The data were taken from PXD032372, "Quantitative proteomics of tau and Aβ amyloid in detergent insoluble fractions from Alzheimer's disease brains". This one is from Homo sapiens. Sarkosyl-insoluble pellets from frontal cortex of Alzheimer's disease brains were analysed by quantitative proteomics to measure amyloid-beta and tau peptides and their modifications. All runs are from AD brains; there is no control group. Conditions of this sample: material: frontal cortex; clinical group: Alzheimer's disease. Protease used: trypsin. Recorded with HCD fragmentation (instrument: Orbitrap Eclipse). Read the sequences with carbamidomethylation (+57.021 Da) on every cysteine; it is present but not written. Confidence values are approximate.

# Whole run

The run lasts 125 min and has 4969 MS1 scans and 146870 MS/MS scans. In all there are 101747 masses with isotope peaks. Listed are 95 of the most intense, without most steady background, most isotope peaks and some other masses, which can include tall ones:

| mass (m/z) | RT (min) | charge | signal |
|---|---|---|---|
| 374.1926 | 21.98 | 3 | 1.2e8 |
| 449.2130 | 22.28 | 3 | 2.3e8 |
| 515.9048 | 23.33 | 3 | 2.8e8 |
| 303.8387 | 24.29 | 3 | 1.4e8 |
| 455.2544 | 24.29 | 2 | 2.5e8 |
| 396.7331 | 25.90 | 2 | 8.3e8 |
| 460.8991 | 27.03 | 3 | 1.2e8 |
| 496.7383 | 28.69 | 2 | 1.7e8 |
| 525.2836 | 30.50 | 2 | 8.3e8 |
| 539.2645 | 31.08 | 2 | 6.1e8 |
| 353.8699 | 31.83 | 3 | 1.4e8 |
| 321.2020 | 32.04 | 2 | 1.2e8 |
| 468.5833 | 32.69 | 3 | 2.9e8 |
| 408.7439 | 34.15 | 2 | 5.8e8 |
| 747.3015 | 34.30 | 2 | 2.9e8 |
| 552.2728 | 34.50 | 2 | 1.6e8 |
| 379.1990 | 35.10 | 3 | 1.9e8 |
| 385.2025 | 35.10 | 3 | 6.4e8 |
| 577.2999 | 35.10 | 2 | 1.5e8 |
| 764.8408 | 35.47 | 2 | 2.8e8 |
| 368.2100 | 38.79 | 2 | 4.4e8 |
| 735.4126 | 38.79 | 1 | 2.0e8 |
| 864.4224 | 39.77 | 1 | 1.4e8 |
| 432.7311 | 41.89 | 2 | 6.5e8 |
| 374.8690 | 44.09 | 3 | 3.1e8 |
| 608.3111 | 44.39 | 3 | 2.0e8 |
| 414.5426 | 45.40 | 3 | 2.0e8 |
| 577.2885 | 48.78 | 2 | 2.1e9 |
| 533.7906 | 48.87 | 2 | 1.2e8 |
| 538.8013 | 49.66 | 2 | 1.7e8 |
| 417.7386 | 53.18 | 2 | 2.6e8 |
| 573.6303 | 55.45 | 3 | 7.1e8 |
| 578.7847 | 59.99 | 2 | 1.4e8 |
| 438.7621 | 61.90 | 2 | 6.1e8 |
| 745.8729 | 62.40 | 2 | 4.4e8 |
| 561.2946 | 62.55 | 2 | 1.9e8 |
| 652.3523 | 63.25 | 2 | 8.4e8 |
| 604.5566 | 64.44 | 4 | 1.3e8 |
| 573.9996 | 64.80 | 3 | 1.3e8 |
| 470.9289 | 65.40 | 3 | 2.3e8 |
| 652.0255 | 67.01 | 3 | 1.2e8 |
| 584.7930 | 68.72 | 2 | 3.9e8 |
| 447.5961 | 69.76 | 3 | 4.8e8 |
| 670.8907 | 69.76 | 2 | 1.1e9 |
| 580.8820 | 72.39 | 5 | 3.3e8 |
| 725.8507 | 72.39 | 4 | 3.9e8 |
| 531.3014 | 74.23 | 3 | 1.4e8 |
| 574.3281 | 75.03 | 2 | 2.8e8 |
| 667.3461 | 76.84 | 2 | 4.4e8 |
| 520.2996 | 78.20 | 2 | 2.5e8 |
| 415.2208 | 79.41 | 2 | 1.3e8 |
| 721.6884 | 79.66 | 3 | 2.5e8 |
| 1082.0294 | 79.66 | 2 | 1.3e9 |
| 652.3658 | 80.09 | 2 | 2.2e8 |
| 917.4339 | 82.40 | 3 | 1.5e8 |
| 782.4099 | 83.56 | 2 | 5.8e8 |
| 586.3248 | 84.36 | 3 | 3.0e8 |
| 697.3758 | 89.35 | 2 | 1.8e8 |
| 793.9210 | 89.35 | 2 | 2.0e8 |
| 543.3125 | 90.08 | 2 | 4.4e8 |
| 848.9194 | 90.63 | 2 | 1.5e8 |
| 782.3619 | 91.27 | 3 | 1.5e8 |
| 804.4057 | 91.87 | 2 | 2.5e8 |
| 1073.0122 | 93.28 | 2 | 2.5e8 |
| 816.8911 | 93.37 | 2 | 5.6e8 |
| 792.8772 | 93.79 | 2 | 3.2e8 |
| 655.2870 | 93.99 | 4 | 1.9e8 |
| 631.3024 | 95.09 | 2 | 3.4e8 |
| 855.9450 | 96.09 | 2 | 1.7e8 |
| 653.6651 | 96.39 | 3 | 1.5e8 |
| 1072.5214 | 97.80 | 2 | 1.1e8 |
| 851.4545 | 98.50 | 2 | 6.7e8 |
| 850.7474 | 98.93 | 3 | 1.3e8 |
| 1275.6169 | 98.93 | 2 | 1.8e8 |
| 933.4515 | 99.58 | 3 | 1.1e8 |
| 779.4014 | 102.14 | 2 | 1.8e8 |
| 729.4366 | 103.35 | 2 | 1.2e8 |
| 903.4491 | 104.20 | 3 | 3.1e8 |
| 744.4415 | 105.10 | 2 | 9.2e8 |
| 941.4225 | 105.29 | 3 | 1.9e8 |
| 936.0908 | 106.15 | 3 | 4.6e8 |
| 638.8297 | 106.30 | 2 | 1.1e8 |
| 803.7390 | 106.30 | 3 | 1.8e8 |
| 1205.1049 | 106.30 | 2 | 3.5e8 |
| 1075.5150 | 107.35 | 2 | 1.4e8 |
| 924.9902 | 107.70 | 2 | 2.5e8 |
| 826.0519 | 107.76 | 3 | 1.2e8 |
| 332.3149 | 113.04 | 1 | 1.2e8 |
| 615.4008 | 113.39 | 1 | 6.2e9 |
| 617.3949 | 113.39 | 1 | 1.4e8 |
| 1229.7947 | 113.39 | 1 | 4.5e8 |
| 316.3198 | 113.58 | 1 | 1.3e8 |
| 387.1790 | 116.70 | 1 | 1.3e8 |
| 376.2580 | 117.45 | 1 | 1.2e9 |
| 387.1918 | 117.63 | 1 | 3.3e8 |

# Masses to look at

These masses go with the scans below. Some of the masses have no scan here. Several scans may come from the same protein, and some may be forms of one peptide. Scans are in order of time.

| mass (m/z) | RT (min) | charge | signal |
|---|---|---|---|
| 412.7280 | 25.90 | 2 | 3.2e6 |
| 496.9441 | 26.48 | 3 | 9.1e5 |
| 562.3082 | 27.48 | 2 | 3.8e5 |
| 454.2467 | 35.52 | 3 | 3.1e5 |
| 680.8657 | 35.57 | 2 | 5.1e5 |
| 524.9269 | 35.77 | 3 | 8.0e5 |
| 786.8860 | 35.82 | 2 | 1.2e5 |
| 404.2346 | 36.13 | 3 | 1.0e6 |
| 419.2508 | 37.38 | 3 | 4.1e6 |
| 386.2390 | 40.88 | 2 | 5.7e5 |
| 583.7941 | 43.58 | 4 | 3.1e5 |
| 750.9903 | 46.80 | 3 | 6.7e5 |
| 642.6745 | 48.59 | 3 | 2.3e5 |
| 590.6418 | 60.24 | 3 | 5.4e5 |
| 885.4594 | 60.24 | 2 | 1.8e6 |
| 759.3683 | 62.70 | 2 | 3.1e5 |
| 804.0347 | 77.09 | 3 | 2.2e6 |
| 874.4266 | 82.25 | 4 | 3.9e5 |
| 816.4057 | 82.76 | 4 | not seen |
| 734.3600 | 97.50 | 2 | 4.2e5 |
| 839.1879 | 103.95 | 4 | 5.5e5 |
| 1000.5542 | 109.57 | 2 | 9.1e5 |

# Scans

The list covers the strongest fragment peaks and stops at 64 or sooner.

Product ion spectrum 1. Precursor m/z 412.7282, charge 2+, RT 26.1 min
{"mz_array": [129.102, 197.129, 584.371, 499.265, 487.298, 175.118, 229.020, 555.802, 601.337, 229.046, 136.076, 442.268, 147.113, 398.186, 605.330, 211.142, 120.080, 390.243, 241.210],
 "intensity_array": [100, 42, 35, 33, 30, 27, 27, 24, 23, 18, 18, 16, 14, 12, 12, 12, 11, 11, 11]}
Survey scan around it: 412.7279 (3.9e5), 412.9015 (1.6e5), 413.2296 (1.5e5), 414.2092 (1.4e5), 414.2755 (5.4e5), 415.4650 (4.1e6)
Proposed sequence: unidentified

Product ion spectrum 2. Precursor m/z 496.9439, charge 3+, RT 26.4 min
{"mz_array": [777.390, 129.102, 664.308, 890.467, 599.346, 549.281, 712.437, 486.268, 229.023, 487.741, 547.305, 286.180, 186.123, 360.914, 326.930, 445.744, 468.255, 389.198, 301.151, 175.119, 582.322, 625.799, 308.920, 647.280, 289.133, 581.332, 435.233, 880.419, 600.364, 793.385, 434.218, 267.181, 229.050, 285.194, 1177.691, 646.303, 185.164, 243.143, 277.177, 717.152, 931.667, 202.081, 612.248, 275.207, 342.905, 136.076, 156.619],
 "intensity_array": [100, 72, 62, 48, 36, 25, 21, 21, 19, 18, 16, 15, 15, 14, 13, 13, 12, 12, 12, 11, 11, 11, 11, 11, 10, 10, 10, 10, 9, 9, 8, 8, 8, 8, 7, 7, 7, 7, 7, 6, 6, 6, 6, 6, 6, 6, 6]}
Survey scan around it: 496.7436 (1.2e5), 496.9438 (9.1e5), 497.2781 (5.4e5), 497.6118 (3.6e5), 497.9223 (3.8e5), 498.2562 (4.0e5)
Proposed sequence: GKVNSIIIDNCKK
Confidence: 0.99
Next best: nothing close
Protein: Adenylyl cyclase-associated protein 2 (CAP2, P40123)
Ion assignments: 777.390 (y6), 129.102 (y1-18), 664.308 (y5), 890.467 (y7), 599.346 (b6), 549.281 (y4), 712.437 (b7), 486.268 (b5), 186.123 (b2), 445.744 (y7(2+)), 468.255 (b5-18), 389.198 (y6(2+)), 301.151 (VNS internal), 582.322 (b6-17), 647.280 (y5-17), 289.133 (CK internal), 581.332 (b6-18), 435.233 (y3), 267.181 (b3-18), 285.194 (b3), 646.303 (y5-18), 202.081 (NS internal), 275.207 (y2)

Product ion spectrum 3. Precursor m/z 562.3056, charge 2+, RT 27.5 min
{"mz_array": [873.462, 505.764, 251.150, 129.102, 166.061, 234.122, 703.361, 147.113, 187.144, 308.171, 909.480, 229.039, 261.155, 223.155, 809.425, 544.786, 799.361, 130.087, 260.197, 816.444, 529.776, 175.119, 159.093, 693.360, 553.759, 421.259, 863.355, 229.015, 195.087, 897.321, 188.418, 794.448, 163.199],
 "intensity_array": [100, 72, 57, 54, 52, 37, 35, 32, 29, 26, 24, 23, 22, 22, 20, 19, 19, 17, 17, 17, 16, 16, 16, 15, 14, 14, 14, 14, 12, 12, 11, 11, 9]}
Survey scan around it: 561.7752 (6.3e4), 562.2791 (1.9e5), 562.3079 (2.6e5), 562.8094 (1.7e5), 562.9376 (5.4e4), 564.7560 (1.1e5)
Proposed sequence: IHGIIAEENK
Confidence: 0.99
Next best: nothing close
Protein: TBC1 domain family member 9B (TBC1D9B, Q66K14)
Ion assignments: 873.462 (y8), 505.764 (y9(2+)), 251.150 (b2), 129.102 (y1-18), 703.361 (y6), 147.113 (y1), 308.171 (b3), 261.155 (y2), 223.155 (a2), 130.087 (y1-17), 816.444 (y7), 421.259 (b4), 195.087 (HG internal)

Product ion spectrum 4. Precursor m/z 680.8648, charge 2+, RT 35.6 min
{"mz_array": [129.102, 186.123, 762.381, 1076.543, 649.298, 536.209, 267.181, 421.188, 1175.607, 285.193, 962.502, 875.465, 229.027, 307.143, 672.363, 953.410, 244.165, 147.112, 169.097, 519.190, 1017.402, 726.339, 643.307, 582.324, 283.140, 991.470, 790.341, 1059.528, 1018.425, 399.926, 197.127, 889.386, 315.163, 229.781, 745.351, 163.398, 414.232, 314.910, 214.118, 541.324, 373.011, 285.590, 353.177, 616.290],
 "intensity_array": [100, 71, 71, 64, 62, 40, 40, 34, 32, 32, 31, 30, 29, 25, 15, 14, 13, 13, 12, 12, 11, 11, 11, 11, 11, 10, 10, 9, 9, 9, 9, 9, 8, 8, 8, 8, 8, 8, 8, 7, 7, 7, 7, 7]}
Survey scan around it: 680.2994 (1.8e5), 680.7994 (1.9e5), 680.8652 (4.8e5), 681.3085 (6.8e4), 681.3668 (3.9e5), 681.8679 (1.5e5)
Relative to scan 2, the neutral mass is about 128.09 Da lighter. The peaks in common include scan 2's b2 and b3. Moved by the same mass: that scan's y2 to 147.112 (y1 here), y3 to 307.143 (y2 here), y4 to 421.188 (y3 here), y5 to 536.209 (y4 here), y6 to 649.298 (y5 here).
Proposed sequence: GKVNSIIIDNCK
Confidence: 0.99
Next best: nothing close
Protein: Adenylyl cyclase-associated protein 2 (CAP2, P40123)
Ion assignments: 129.102 (y1-18), 186.123 (b2), 762.381 (y6), 1076.543 (y9), 649.298 (y5), 536.209 (y4), 267.181 (b3-18), 421.188 (y3), 1175.607 (y10), 285.193 (b3), 962.502 (y8), 875.465 (y7), 307.143 (y2), 672.363 (prec-17(2+)), 147.112 (y1), 169.097 (b2-17), 519.190 (y4-17), 582.324 (b6-17), 1059.528 (y9-17), 315.163 (NSI internal), 745.351 (y6-17), 414.232 (VNSI internal), 214.118 (VN internal)

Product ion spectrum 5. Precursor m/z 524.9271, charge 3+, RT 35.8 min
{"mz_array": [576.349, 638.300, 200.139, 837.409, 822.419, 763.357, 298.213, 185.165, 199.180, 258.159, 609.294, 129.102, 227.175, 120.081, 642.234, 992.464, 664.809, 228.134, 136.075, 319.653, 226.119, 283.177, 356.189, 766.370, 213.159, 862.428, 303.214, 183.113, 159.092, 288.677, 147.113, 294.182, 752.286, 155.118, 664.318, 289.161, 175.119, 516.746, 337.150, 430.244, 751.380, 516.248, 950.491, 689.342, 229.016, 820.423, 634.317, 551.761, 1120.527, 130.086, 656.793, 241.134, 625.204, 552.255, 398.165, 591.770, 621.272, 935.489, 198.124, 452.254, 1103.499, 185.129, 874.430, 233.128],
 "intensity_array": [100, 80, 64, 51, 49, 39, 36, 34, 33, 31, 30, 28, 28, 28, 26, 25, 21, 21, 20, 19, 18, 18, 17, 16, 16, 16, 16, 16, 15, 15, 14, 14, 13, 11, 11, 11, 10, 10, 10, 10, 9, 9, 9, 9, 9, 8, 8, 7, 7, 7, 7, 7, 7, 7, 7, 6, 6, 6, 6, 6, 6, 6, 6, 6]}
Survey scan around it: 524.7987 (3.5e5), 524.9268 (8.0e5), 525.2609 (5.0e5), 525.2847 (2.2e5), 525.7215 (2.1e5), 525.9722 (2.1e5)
Proposed sequence: NLQPQGDEDPGKFK
Confidence: 0.99
Next best: nothing close
Protein: TBC1 domain family member 9B (TBC1D9B, Q66K14)
Ion assignments: 576.349 (y5), 200.139 (a2), 609.294 (y11(2+)), 129.102 (y1-18), 120.081 (imm F), 642.234 (PQGDED internal), 992.464 (y9), 664.809 (y12-17(2+)), 228.134 (b2), 283.177 (PGK internal), 356.189 (b3), 288.677 (y5(2+)), 147.113 (y1), 294.182 (y2), 664.318 (y12-18(2+)), 430.244 (PGKF internal), 820.423 (y7), 551.761 (y10-18(2+)), 1120.527 (y10), 130.086 (y1-17), 552.255 (y10-17(2+)), 398.165 (PQGD internal), 1103.499 (y10-17)
Probably co-isolated: IIALPHDNR (2+), giving 175.119 (y1), 227.175 (b2), 289.161 (y2), 298.213 (b3), 638.300 (y5), 751.380 (y6), 822.419 (y7)

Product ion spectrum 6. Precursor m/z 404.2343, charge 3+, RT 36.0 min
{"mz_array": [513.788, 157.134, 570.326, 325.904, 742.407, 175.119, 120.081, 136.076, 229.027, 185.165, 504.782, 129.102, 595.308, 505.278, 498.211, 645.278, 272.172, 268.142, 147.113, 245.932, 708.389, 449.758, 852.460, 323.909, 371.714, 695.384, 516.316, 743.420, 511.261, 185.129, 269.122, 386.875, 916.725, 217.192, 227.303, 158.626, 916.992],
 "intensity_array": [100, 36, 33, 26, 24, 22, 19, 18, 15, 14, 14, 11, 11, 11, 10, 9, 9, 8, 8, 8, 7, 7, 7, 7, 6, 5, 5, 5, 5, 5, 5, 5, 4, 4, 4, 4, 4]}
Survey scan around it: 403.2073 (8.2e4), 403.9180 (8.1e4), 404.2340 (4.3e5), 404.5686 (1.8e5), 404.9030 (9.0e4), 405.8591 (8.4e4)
Proposed sequence: ALQRPELVER
Confidence: 0.99
Next best: nothing close
Protein: sn-1-specific diacylglycerol lipase ABHD11 (ABHD11, Q8NFV4)
Ion assignments: 513.788 (y8(2+)), 157.134 (a2), 570.326 (y9(2+)), 742.407 (y6), 175.119 (y1), 504.782 (y8-18(2+)), 505.278 (y8-17(2+)), 449.758 (y7(2+)), 371.714 (y6(2+)), 695.384 (b6), 516.316 (y4), 511.261 (QRPE internal), 185.129 (b2)

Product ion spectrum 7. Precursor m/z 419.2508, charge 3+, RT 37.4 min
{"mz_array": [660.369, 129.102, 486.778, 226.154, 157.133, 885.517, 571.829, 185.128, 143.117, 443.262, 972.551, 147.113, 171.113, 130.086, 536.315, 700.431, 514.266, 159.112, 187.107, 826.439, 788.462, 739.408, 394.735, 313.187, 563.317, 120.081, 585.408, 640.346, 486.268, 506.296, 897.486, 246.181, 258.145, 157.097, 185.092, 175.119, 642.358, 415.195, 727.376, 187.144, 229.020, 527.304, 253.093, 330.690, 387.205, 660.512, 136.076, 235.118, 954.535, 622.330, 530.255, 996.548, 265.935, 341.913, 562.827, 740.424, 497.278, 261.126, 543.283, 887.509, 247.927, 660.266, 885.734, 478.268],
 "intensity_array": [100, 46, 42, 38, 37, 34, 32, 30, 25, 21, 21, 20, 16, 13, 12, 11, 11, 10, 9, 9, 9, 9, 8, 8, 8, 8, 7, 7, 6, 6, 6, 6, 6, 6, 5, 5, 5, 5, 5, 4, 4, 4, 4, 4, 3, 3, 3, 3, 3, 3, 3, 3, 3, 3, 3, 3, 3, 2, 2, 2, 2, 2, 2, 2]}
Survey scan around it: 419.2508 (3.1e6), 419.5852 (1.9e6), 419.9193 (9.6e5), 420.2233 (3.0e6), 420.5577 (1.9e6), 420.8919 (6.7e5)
Proposed sequence: IAVSPKPGPYVK
Confidence: 0.99
Next best: nothing close
Protein: Adenylyl cyclase-associated protein 2 (CAP2, P40123)
Ion assignments: 660.369 (y6), 129.102 (y1-18), 486.778 (y9(2+)), 226.154 (PK internal), 157.133 (a2), 885.517 (y8), 571.829 (y11(2+)), 185.128 (b2), 143.117 (AV-28 internal), 443.262 (y8(2+)), 972.551 (y9), 147.113 (y1), 171.113 (AV internal), 130.086 (y1-17), 536.315 (y10(2+)), 514.266 (PGPYV internal), 159.112 (VS-28 internal), 187.107 (VS internal), 788.462 (y7), 394.735 (y7(2+)), 313.187 (SPK internal), 563.317 (y5), 640.346 (PKPGPY internal), 506.296 (y4), 246.181 (y2), 258.145 (AVS internal), 157.097 (SP-28 internal), 185.092 (SP internal), 415.195 (PGPY internal), 527.304 (y10-18(2+)), 330.690 (y6(2+)), 136.076 (imm Y), 954.535 (y9-18), 562.827 (y11-18(2+)), 497.278 (b10-17(2+)), 478.268 (y9-17(2+))

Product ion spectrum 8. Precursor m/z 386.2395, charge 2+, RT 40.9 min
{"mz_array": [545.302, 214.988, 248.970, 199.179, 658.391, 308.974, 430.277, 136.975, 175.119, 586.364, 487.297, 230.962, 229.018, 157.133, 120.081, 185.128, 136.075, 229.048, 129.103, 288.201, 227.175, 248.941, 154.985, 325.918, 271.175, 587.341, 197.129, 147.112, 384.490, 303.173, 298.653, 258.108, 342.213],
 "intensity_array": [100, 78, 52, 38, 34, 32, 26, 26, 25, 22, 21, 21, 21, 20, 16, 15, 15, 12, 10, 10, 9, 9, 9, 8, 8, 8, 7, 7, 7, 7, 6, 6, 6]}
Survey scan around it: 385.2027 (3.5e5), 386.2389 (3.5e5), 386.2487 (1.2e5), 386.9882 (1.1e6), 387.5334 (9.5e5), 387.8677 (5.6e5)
Proposed sequence: IIDAALR
Confidence: 0.85
Next best: another sequence or form (0.15)
Protein: Cytochrome c oxidase subunit 5A, mitochondrial (COX5A, P20674)
Ion assignments: 545.302 (y5), 199.179 (a2), 658.391 (y6), 430.277 (y4), 175.119 (y1), 288.201 (y2), 227.175 (b2), 271.175 (y2-17), 258.108 (DAA internal), 342.213 (y3-17)

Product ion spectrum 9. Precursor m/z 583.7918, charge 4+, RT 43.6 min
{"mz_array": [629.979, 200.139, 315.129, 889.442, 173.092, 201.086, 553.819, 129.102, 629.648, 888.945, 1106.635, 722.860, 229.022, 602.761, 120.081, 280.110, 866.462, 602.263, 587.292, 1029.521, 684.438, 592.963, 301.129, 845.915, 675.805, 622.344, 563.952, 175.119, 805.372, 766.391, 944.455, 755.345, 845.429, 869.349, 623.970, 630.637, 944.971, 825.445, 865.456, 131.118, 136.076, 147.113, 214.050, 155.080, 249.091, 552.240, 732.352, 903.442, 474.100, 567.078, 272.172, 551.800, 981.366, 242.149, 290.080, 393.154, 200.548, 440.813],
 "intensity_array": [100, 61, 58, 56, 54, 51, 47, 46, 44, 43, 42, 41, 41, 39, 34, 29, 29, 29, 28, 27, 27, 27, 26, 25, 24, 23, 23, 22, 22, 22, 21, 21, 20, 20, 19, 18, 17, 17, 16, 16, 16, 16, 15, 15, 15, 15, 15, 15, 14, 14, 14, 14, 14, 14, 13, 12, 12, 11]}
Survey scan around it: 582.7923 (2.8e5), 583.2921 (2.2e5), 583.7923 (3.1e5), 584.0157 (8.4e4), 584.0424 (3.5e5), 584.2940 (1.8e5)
Proposed sequence: AENIQSGTCQHPTSHVSLLPR
Confidence: 0.99
Next best: nothing close
Protein: Kelch-like protein 11 (KLHL11, Q9NVR0)
Ion assignments: 315.129 (b3), 889.442 (y16(2+) isotope), 173.092 (a2), 201.086 (b2), 553.819 (y10(2+)), 888.945 (y16(2+)), 1106.635 (y10), 684.438 (y6), 592.963 (y16(3+)), 622.344 (y11(2+)), 563.952 (y15(3+)), 175.119 (y1), 766.391 (y13(2+)), 944.455 (y17-17(2+)), 845.429 (y15(2+)), 272.172 (y2)

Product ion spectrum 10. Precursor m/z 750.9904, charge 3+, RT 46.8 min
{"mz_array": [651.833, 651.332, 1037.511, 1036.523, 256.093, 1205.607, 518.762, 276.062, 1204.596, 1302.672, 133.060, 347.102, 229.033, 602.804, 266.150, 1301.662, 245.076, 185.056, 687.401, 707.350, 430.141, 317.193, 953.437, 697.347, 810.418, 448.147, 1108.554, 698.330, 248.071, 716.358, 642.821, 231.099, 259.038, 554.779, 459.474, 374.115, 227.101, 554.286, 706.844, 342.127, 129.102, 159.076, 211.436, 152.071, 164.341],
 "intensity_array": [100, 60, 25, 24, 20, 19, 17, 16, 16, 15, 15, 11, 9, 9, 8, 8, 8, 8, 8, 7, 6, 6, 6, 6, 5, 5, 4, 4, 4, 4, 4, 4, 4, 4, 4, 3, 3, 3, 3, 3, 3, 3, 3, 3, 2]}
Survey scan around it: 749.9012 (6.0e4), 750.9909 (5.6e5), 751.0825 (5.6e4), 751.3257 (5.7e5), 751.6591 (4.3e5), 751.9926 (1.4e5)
Proposed sequence: DCATEEDEPPAPELHQDAAR
Confidence: 0.99
Next best: nothing close
Protein: TBC1 domain family member 9B (TBC1D9B, Q66K14)
Ion assignments: 651.332 (y12(2+)), 1036.523 (y9), 1205.607 (y11 isotope), 518.762 (y9(2+)), 276.062 (b2), 1204.596 (y11), 347.102 (b3), 602.804 (y11(2+)), 266.150 (PPA internal), 1301.662 (y12), 245.076 (ED internal), 707.350 (y13-17(2+)), 430.141 (b4-18), 317.193 (y3), 697.347 (y6), 810.418 (y7), 448.147 (b4), 248.071 (a2), 642.821 (y12-17(2+)), 231.099 (TE internal), 227.101 (EP internal), 554.286 (y10(2+)), 706.844 (y13-18(2+)), 342.127 (DEP internal)

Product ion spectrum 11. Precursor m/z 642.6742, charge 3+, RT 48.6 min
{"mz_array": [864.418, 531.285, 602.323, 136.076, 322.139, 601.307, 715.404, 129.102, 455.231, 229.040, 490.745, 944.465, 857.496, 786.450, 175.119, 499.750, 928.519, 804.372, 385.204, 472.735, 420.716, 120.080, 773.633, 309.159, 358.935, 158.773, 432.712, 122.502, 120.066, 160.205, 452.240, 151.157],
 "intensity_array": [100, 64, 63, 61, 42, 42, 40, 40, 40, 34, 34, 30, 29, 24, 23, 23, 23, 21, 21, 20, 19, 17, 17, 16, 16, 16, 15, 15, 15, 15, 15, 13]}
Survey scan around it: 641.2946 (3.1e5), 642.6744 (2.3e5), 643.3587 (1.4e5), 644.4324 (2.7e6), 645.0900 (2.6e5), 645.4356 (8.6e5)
Proposed sequence: RSGASAAPAASAAAALAPSATR
Confidence: 0.90
Next best: nothing close
Protein: a variant or close relative of Centromere protein V (CENPV, Q7Z7K6)
Ion assignments: 531.285 (y5), 602.323 (y6), 601.307 (b7), 715.404 (y7), 455.231 (b11-18(2+)), 490.745 (b12-18(2+)), 857.496 (y9), 786.450 (y8), 175.119 (y1), 499.750 (b12(2+)), 928.519 (y10), 385.204 (b9(2+)), 420.716 (b10(2+))

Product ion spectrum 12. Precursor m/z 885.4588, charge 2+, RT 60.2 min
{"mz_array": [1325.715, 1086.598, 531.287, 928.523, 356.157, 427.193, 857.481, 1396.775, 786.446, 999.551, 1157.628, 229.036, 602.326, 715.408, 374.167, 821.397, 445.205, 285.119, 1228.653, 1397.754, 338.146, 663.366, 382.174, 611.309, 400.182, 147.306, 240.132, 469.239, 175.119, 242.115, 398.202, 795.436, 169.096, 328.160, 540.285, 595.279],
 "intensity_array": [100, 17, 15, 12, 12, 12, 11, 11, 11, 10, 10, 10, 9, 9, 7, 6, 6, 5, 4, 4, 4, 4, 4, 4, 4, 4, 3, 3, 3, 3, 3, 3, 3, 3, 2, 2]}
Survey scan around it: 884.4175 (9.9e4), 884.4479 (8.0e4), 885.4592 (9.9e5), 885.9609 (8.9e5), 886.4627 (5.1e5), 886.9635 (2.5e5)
Relative to scan 11, this peptide measures about 156.10 Da lighter. Recurring here: that scan's y1, y5, y6, y7, y8, y9 and y10. Moved by the same mass: scan 11's b7 to 445.205 (b6 here).
Proposed sequence: SGASAAPAASAAAALAPSATR
Confidence: 0.99
Next best: nothing close
Protein: Centromere protein V (CENPV, Q7Z7K6)
Ion assignments: 1325.715 (y15), 1086.598 (y12), 531.287 (y5), 928.523 (y10), 356.157 (b5-18), 427.193 (b6-18), 857.481 (y9), 786.446 (y8), 999.551 (y11), 1157.628 (y13), 602.326 (y6), 715.408 (y7), 374.167 (b5), 445.205 (b6), 285.119 (b4-18), 1228.653 (y14), 663.366 (y15(2+)), 240.132 (AAP internal), 469.239 (PAASAA internal), 175.119 (y1), 398.202 (PAASA internal), 169.096 (AP internal), 595.279 (b8-18)

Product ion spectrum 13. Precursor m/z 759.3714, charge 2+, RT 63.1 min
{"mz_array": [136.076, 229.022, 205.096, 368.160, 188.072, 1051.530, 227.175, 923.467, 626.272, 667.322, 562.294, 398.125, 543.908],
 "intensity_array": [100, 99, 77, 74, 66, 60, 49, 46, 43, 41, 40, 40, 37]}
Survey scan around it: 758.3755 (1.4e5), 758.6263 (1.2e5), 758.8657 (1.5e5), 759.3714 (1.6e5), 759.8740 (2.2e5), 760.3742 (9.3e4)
Proposed sequence: ILHQTQDSQVYW
Confidence: 0.90
Next best: nothing close
Protein: TBC1 domain family member 9B (TBC1D9B, Q66K14)
Ion assignments: 136.076 (imm Y), 205.096 (y1), 368.160 (y2), 1051.530 (b9), 227.175 (b2), 923.467 (b8)

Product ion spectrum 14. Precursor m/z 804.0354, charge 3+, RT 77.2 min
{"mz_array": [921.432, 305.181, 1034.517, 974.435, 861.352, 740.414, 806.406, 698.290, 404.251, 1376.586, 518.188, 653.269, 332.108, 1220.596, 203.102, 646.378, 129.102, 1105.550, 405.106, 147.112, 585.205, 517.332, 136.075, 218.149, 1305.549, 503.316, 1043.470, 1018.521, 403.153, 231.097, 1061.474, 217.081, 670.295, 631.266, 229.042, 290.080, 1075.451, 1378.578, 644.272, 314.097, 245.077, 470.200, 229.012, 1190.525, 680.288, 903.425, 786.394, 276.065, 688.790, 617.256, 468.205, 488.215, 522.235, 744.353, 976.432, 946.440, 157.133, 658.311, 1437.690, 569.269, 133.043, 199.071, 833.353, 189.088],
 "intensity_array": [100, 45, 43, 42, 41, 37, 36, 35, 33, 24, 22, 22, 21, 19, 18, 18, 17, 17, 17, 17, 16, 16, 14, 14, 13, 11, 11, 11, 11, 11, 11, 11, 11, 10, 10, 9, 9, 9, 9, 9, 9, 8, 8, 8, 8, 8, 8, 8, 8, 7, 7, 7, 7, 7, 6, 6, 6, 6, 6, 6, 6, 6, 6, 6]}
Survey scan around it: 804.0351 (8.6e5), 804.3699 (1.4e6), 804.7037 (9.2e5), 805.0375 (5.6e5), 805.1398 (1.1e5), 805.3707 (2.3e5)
Proposed sequence: TEGCHIYLSEDALDCEIVSAK
Confidence: 0.99
Next best: nothing close
Protein: Adenylyl cyclase-associated protein 2 (CAP2, P40123)
Ion assignments: 921.432 (y8), 305.181 (y3), 1034.517 (y9), 974.435 (b8), 861.352 (b7), 806.406 (y7), 698.290 (b6), 404.251 (y4), 1376.586 (b12), 518.188 (LDCE internal), 653.269 (b11(2+)), 332.108 (SED internal), 203.102 (a2), 646.378 (y6), 129.102 (y1-18), 1105.550 (y10), 405.106 (DCE internal), 147.112 (y1), 585.205 (b5), 517.332 (y5), 136.075 (imm Y), 218.149 (y2), 1305.549 (b11), 1043.470 (b9-18), 231.097 (b2), 1061.474 (b9), 217.081 (SE internal), 670.295 (a6), 290.080 (CE internal), 644.272 (b11-18(2+)), 314.097 (SED-18 internal), 245.077 (ED internal), 1190.525 (b10), 680.288 (b6-18), 903.425 (y8-18), 276.065 (DC internal), 688.790 (b12(2+)), 468.205 (GCHI internal), 522.235 (b9-18(2+)), 946.440 (a8), 133.043 (imm C(cam)), 199.071 (SE-18 internal), 833.353 (a7), 189.088 (SE-28 internal)

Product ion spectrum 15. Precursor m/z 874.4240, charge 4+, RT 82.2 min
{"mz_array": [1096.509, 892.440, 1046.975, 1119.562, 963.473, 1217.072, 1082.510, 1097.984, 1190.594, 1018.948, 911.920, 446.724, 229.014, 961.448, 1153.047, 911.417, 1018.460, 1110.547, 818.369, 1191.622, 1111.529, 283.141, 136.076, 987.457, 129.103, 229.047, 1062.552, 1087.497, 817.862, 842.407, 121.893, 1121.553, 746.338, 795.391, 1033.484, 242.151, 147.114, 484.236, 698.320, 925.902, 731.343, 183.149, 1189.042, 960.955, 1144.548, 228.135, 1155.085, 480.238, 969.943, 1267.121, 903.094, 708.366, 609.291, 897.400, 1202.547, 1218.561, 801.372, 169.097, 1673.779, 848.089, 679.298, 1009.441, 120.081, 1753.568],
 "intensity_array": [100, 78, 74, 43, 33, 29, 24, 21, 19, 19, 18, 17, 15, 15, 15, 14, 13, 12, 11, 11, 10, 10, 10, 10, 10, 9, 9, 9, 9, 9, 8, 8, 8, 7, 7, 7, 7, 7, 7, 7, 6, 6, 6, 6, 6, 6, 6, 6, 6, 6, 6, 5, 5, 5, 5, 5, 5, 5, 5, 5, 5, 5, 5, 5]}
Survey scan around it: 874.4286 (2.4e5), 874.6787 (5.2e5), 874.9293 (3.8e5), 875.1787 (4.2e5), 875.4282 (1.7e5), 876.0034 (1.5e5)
Proposed sequence: LESLSAESHRPPGNCGEVN(deam)GVIAGVAPSVEAFDK
Confidence: 0.80
Next best: LESLSAESHRPPGN(deam)CGEVNGVIAGVAPSVEAFDK (0.05); another sequence or form (0.15)
Protein: Adenylyl cyclase-associated protein 2 (CAP2, P40123)
Ion assignments under the best match: 1096.509 (b21(2+)), 892.440 (y8), 1046.975 (b20(2+)), 1119.562 (y11), 963.473 (y9), 1217.072 (b24(2+)), 1190.594 (y12), 911.920 (b17(2+) isotope), 446.724 (y8(2+)), 1153.047 (b22(2+)), 911.417 (b17(2+)), 1018.460 (b19(2+)), 1110.547 (b10), 818.369 (b15(2+)), 129.103 (y1-18), 1062.552 (y10), 1087.497 (b21-18(2+)), 795.391 (y7), 242.151 (IAG internal), 147.114 (y1), 698.320 (b20(3+)), 731.343 (b21(3+)), 960.955 (b18(2+)), 1144.548 (y23(2+)), 228.135 (AGV internal), 480.238 (y4), 708.366 (y6), 609.291 (y5), 169.097 (AP internal), 679.298 (b19(3+)), 1009.441 (b19-18(2+)), 120.081 (imm F)

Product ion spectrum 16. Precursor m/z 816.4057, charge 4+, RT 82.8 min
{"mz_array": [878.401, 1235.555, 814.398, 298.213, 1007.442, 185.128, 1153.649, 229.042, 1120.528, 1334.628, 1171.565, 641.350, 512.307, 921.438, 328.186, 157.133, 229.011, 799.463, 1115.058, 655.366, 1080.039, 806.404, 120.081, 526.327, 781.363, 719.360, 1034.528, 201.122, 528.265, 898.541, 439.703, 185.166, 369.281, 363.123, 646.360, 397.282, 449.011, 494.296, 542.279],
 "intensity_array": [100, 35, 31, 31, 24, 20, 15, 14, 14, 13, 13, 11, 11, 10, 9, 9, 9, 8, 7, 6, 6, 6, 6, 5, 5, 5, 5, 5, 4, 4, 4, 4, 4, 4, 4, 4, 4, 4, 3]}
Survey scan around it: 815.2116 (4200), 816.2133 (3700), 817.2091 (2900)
Compared with scan 14, the neutral mass is about 852.51 Da heavier. Recurring here: scan 14's y7, y8 and y9. Moved by the same mass, divided by the ion's charge: scan 14's b12(2+) to 1115.058 (b20(2+) here).
Proposed sequence: VPTISINKTEGCHIYLSEDALDCEIVSAK
Confidence: 0.60
Next best: another sequence or form (0.40)
Protein: Adenylyl cyclase-associated protein 2 (CAP2, P40123), if the peptide is right
Ion assignments: 1171.565 (b21(2+)), 921.438 (y8), 1115.058 (b20(2+)), 806.404 (y7), 719.360 (b13(2+)), 1034.528 (y9), 201.122 (y2-17)
Probably co-isolated: AILVDLEPGTM(ox)DSVR (2+), giving 185.128 (b2), 298.213 (b3), 397.282 (b4), 512.307 (b5), 878.401 (y8), 1007.442 (y9), 1120.528 (y10), 1235.555 (y11), 1334.628 (y12)

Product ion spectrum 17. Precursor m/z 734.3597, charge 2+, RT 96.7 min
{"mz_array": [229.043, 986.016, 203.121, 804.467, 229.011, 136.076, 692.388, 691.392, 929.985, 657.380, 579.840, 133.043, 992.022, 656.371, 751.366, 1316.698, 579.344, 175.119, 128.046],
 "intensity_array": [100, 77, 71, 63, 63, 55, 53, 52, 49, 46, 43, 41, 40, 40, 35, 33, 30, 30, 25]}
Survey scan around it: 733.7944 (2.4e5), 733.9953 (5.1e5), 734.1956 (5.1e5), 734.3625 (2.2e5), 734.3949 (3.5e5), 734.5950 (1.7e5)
Proposed sequence: unidentified

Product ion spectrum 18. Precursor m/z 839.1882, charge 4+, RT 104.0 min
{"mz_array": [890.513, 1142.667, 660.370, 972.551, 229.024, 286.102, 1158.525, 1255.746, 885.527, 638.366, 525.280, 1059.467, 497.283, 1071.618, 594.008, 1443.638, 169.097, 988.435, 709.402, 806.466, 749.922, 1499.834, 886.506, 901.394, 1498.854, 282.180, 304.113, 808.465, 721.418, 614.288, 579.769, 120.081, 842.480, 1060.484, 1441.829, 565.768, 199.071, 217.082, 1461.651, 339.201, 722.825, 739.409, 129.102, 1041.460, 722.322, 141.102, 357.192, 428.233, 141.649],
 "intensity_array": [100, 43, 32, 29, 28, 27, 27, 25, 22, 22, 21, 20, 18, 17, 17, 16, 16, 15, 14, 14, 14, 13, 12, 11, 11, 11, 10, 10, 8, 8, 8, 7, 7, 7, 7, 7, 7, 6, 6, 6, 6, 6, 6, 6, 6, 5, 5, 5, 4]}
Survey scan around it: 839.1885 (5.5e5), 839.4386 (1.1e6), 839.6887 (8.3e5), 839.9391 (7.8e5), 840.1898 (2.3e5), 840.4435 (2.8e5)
Against scan 7, this peptide measures about 2097.99 Da heavier. Shared peaks include scan 7's y6, y8 and y9.
Proposed sequence: GSNMFNHLSAVSESIPALGWIAVSPKPGPYVK
Confidence: 0.90
Next best: nothing close
Protein: Adenylyl cyclase-associated protein 2 (CAP2, P40123)
Ion assignments: 890.513 (y17(2+)), 1142.667 (y11), 660.370 (y6), 972.551 (y9), 286.102 (SES-18 internal), 1158.525 (b11), 1255.746 (y12), 885.527 (y8), 638.366 (PALGWI internal), 525.280 (PALGW internal), 1059.467 (b10), 1071.618 (y10), 594.008 (y17(3+)), 1443.638 (b14-18), 169.097 (PA internal), 988.435 (b9), 806.466 (y15(2+)), 749.922 (y14(2+)), 901.394 (b8), 1498.854 (y14), 282.180 (IPA internal), 304.113 (SES internal), 721.418 (y13(2+)), 614.288 (b12-18(2+)), 579.769 (b11(2+)), 120.081 (imm F), 1441.829 (y13), 199.071 (SE-18 internal), 217.082 (SE internal), 1461.651 (b14), 339.201 (PALG internal), 722.825 (b14-17(2+)), 129.102 (y1-18), 1041.460 (b10-18), 722.322 (b14-18(2+)), 141.102 (PA-28 internal), 357.192 (LGW internal), 428.233 (ALGW internal)

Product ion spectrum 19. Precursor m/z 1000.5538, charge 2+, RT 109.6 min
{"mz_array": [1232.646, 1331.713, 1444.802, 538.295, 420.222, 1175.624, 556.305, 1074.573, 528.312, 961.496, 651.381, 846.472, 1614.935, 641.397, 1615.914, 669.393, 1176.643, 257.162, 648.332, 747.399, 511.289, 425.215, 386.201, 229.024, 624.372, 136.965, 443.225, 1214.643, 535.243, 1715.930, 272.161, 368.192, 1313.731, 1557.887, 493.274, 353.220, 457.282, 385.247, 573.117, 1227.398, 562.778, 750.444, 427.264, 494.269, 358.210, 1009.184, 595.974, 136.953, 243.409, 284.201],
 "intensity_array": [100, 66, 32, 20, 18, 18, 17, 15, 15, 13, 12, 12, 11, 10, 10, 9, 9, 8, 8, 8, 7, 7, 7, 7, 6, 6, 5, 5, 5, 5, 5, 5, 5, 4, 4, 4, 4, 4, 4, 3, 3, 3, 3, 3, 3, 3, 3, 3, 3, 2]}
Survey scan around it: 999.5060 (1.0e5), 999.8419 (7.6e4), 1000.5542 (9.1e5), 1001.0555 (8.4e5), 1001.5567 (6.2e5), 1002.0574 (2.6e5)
Proposed sequence: GGGLTGLLVGTLDVVLDSSAR
Confidence: 0.99
Next best: nothing close
Protein: TBC1 domain family member 9B (TBC1D9B, Q66K14)
Ion assignments: 1232.646 (y12), 1331.713 (y13), 1444.802 (y14), 538.295 (b7-18), 420.222 (y4), 1175.624 (y11), 556.305 (b7), 1074.573 (y10), 528.312 (a7), 961.496 (y9), 651.381 (b8-18), 846.472 (y8), 641.397 (a8), 669.393 (b8), 648.332 (y6), 747.399 (y7), 425.215 (b6-18), 386.201 (b5), 443.225 (b6), 1214.643 (y12-18), 535.243 (y5), 1715.930 (y17), 272.161 (GLT internal), 368.192 (b5-18), 1557.887 (y15), 385.247 (LTGL internal), 750.444 (b9-18), 358.210 (a5)

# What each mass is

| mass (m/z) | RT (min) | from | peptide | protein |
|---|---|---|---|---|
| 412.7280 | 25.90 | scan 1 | unassigned | - |
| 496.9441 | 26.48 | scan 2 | GKVNSIIIDNCKK | CAP2 |
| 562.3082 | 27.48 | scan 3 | IHGIIAEENK | TBC1D9B |
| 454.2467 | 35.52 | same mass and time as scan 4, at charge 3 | GKVNSIIIDNCK | CAP2 |
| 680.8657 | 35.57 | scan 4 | GKVNSIIIDNCK | CAP2 |
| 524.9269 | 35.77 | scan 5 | NLQPQGDEDPGKFK | TBC1D9B |
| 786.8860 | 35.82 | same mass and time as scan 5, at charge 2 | NLQPQGDEDPGKFK | TBC1D9B |
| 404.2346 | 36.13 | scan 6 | ALQRPELVER | ABHD11 |
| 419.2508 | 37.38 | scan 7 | IAVSPKPGPYVK | CAP2 |
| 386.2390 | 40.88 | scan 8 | IIDAALR | COX5A |
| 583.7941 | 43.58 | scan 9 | AENIQSGTCQHPTSHVSLLPR | KLHL11 |
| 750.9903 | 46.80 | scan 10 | DCATEEDEPPAPELHQDAAR | TBC1D9B |
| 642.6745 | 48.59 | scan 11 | RSGASAAPAASAAAALAPSATR | a variant or close relative of CENPV |
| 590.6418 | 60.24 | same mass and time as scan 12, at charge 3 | SGASAAPAASAAAALAPSATR | CENPV |
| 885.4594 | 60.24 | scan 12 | SGASAAPAASAAAALAPSATR | CENPV |
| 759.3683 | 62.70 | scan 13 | ILHQTQDSQVYW | TBC1D9B |
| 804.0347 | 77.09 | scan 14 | TEGCHIYLSEDALDCEIVSAK | CAP2 |
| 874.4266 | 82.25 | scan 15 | LESLSAESHRPPGNCGEVN(deam)GVIAGVAPSVEAFDK (site uncertain) | CAP2 |
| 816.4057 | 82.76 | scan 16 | VPTISINKTEGCHIYLSEDALDCEIVSAK (uncertain) | CAP2, if the peptide is right |
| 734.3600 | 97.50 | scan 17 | unassigned | - |
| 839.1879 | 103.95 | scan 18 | GSNMFNHLSAVSESIPALGWIAVSPKPGPYVK | CAP2 |
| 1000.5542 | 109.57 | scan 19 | GGGLTGLLVGTLDVVLDSSAR | TBC1D9B |

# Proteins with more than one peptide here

- Scans 2, 4, 7, 14, 15 and 18: 6 peptides of Adenylyl cyclase-associated protein 2 (CAP2, P40123). These scans cover residues 18-51, 126-157, 368-380 and 416-436 of its 477 residues. Scan 16 may belong here too.
- Scans 3, 5, 10, 13 and 19: 5 peptides of TBC1 domain family member 9B (TBC1D9B, Q66K14). These scans cover residues 35-55, 61-72, 115-138 and 1078-1097 of its 1250 residues.
- Scans 11 and 12: 2 peptides of Centromere protein V (CENPV, Q7Z7K6) or of its close relatives.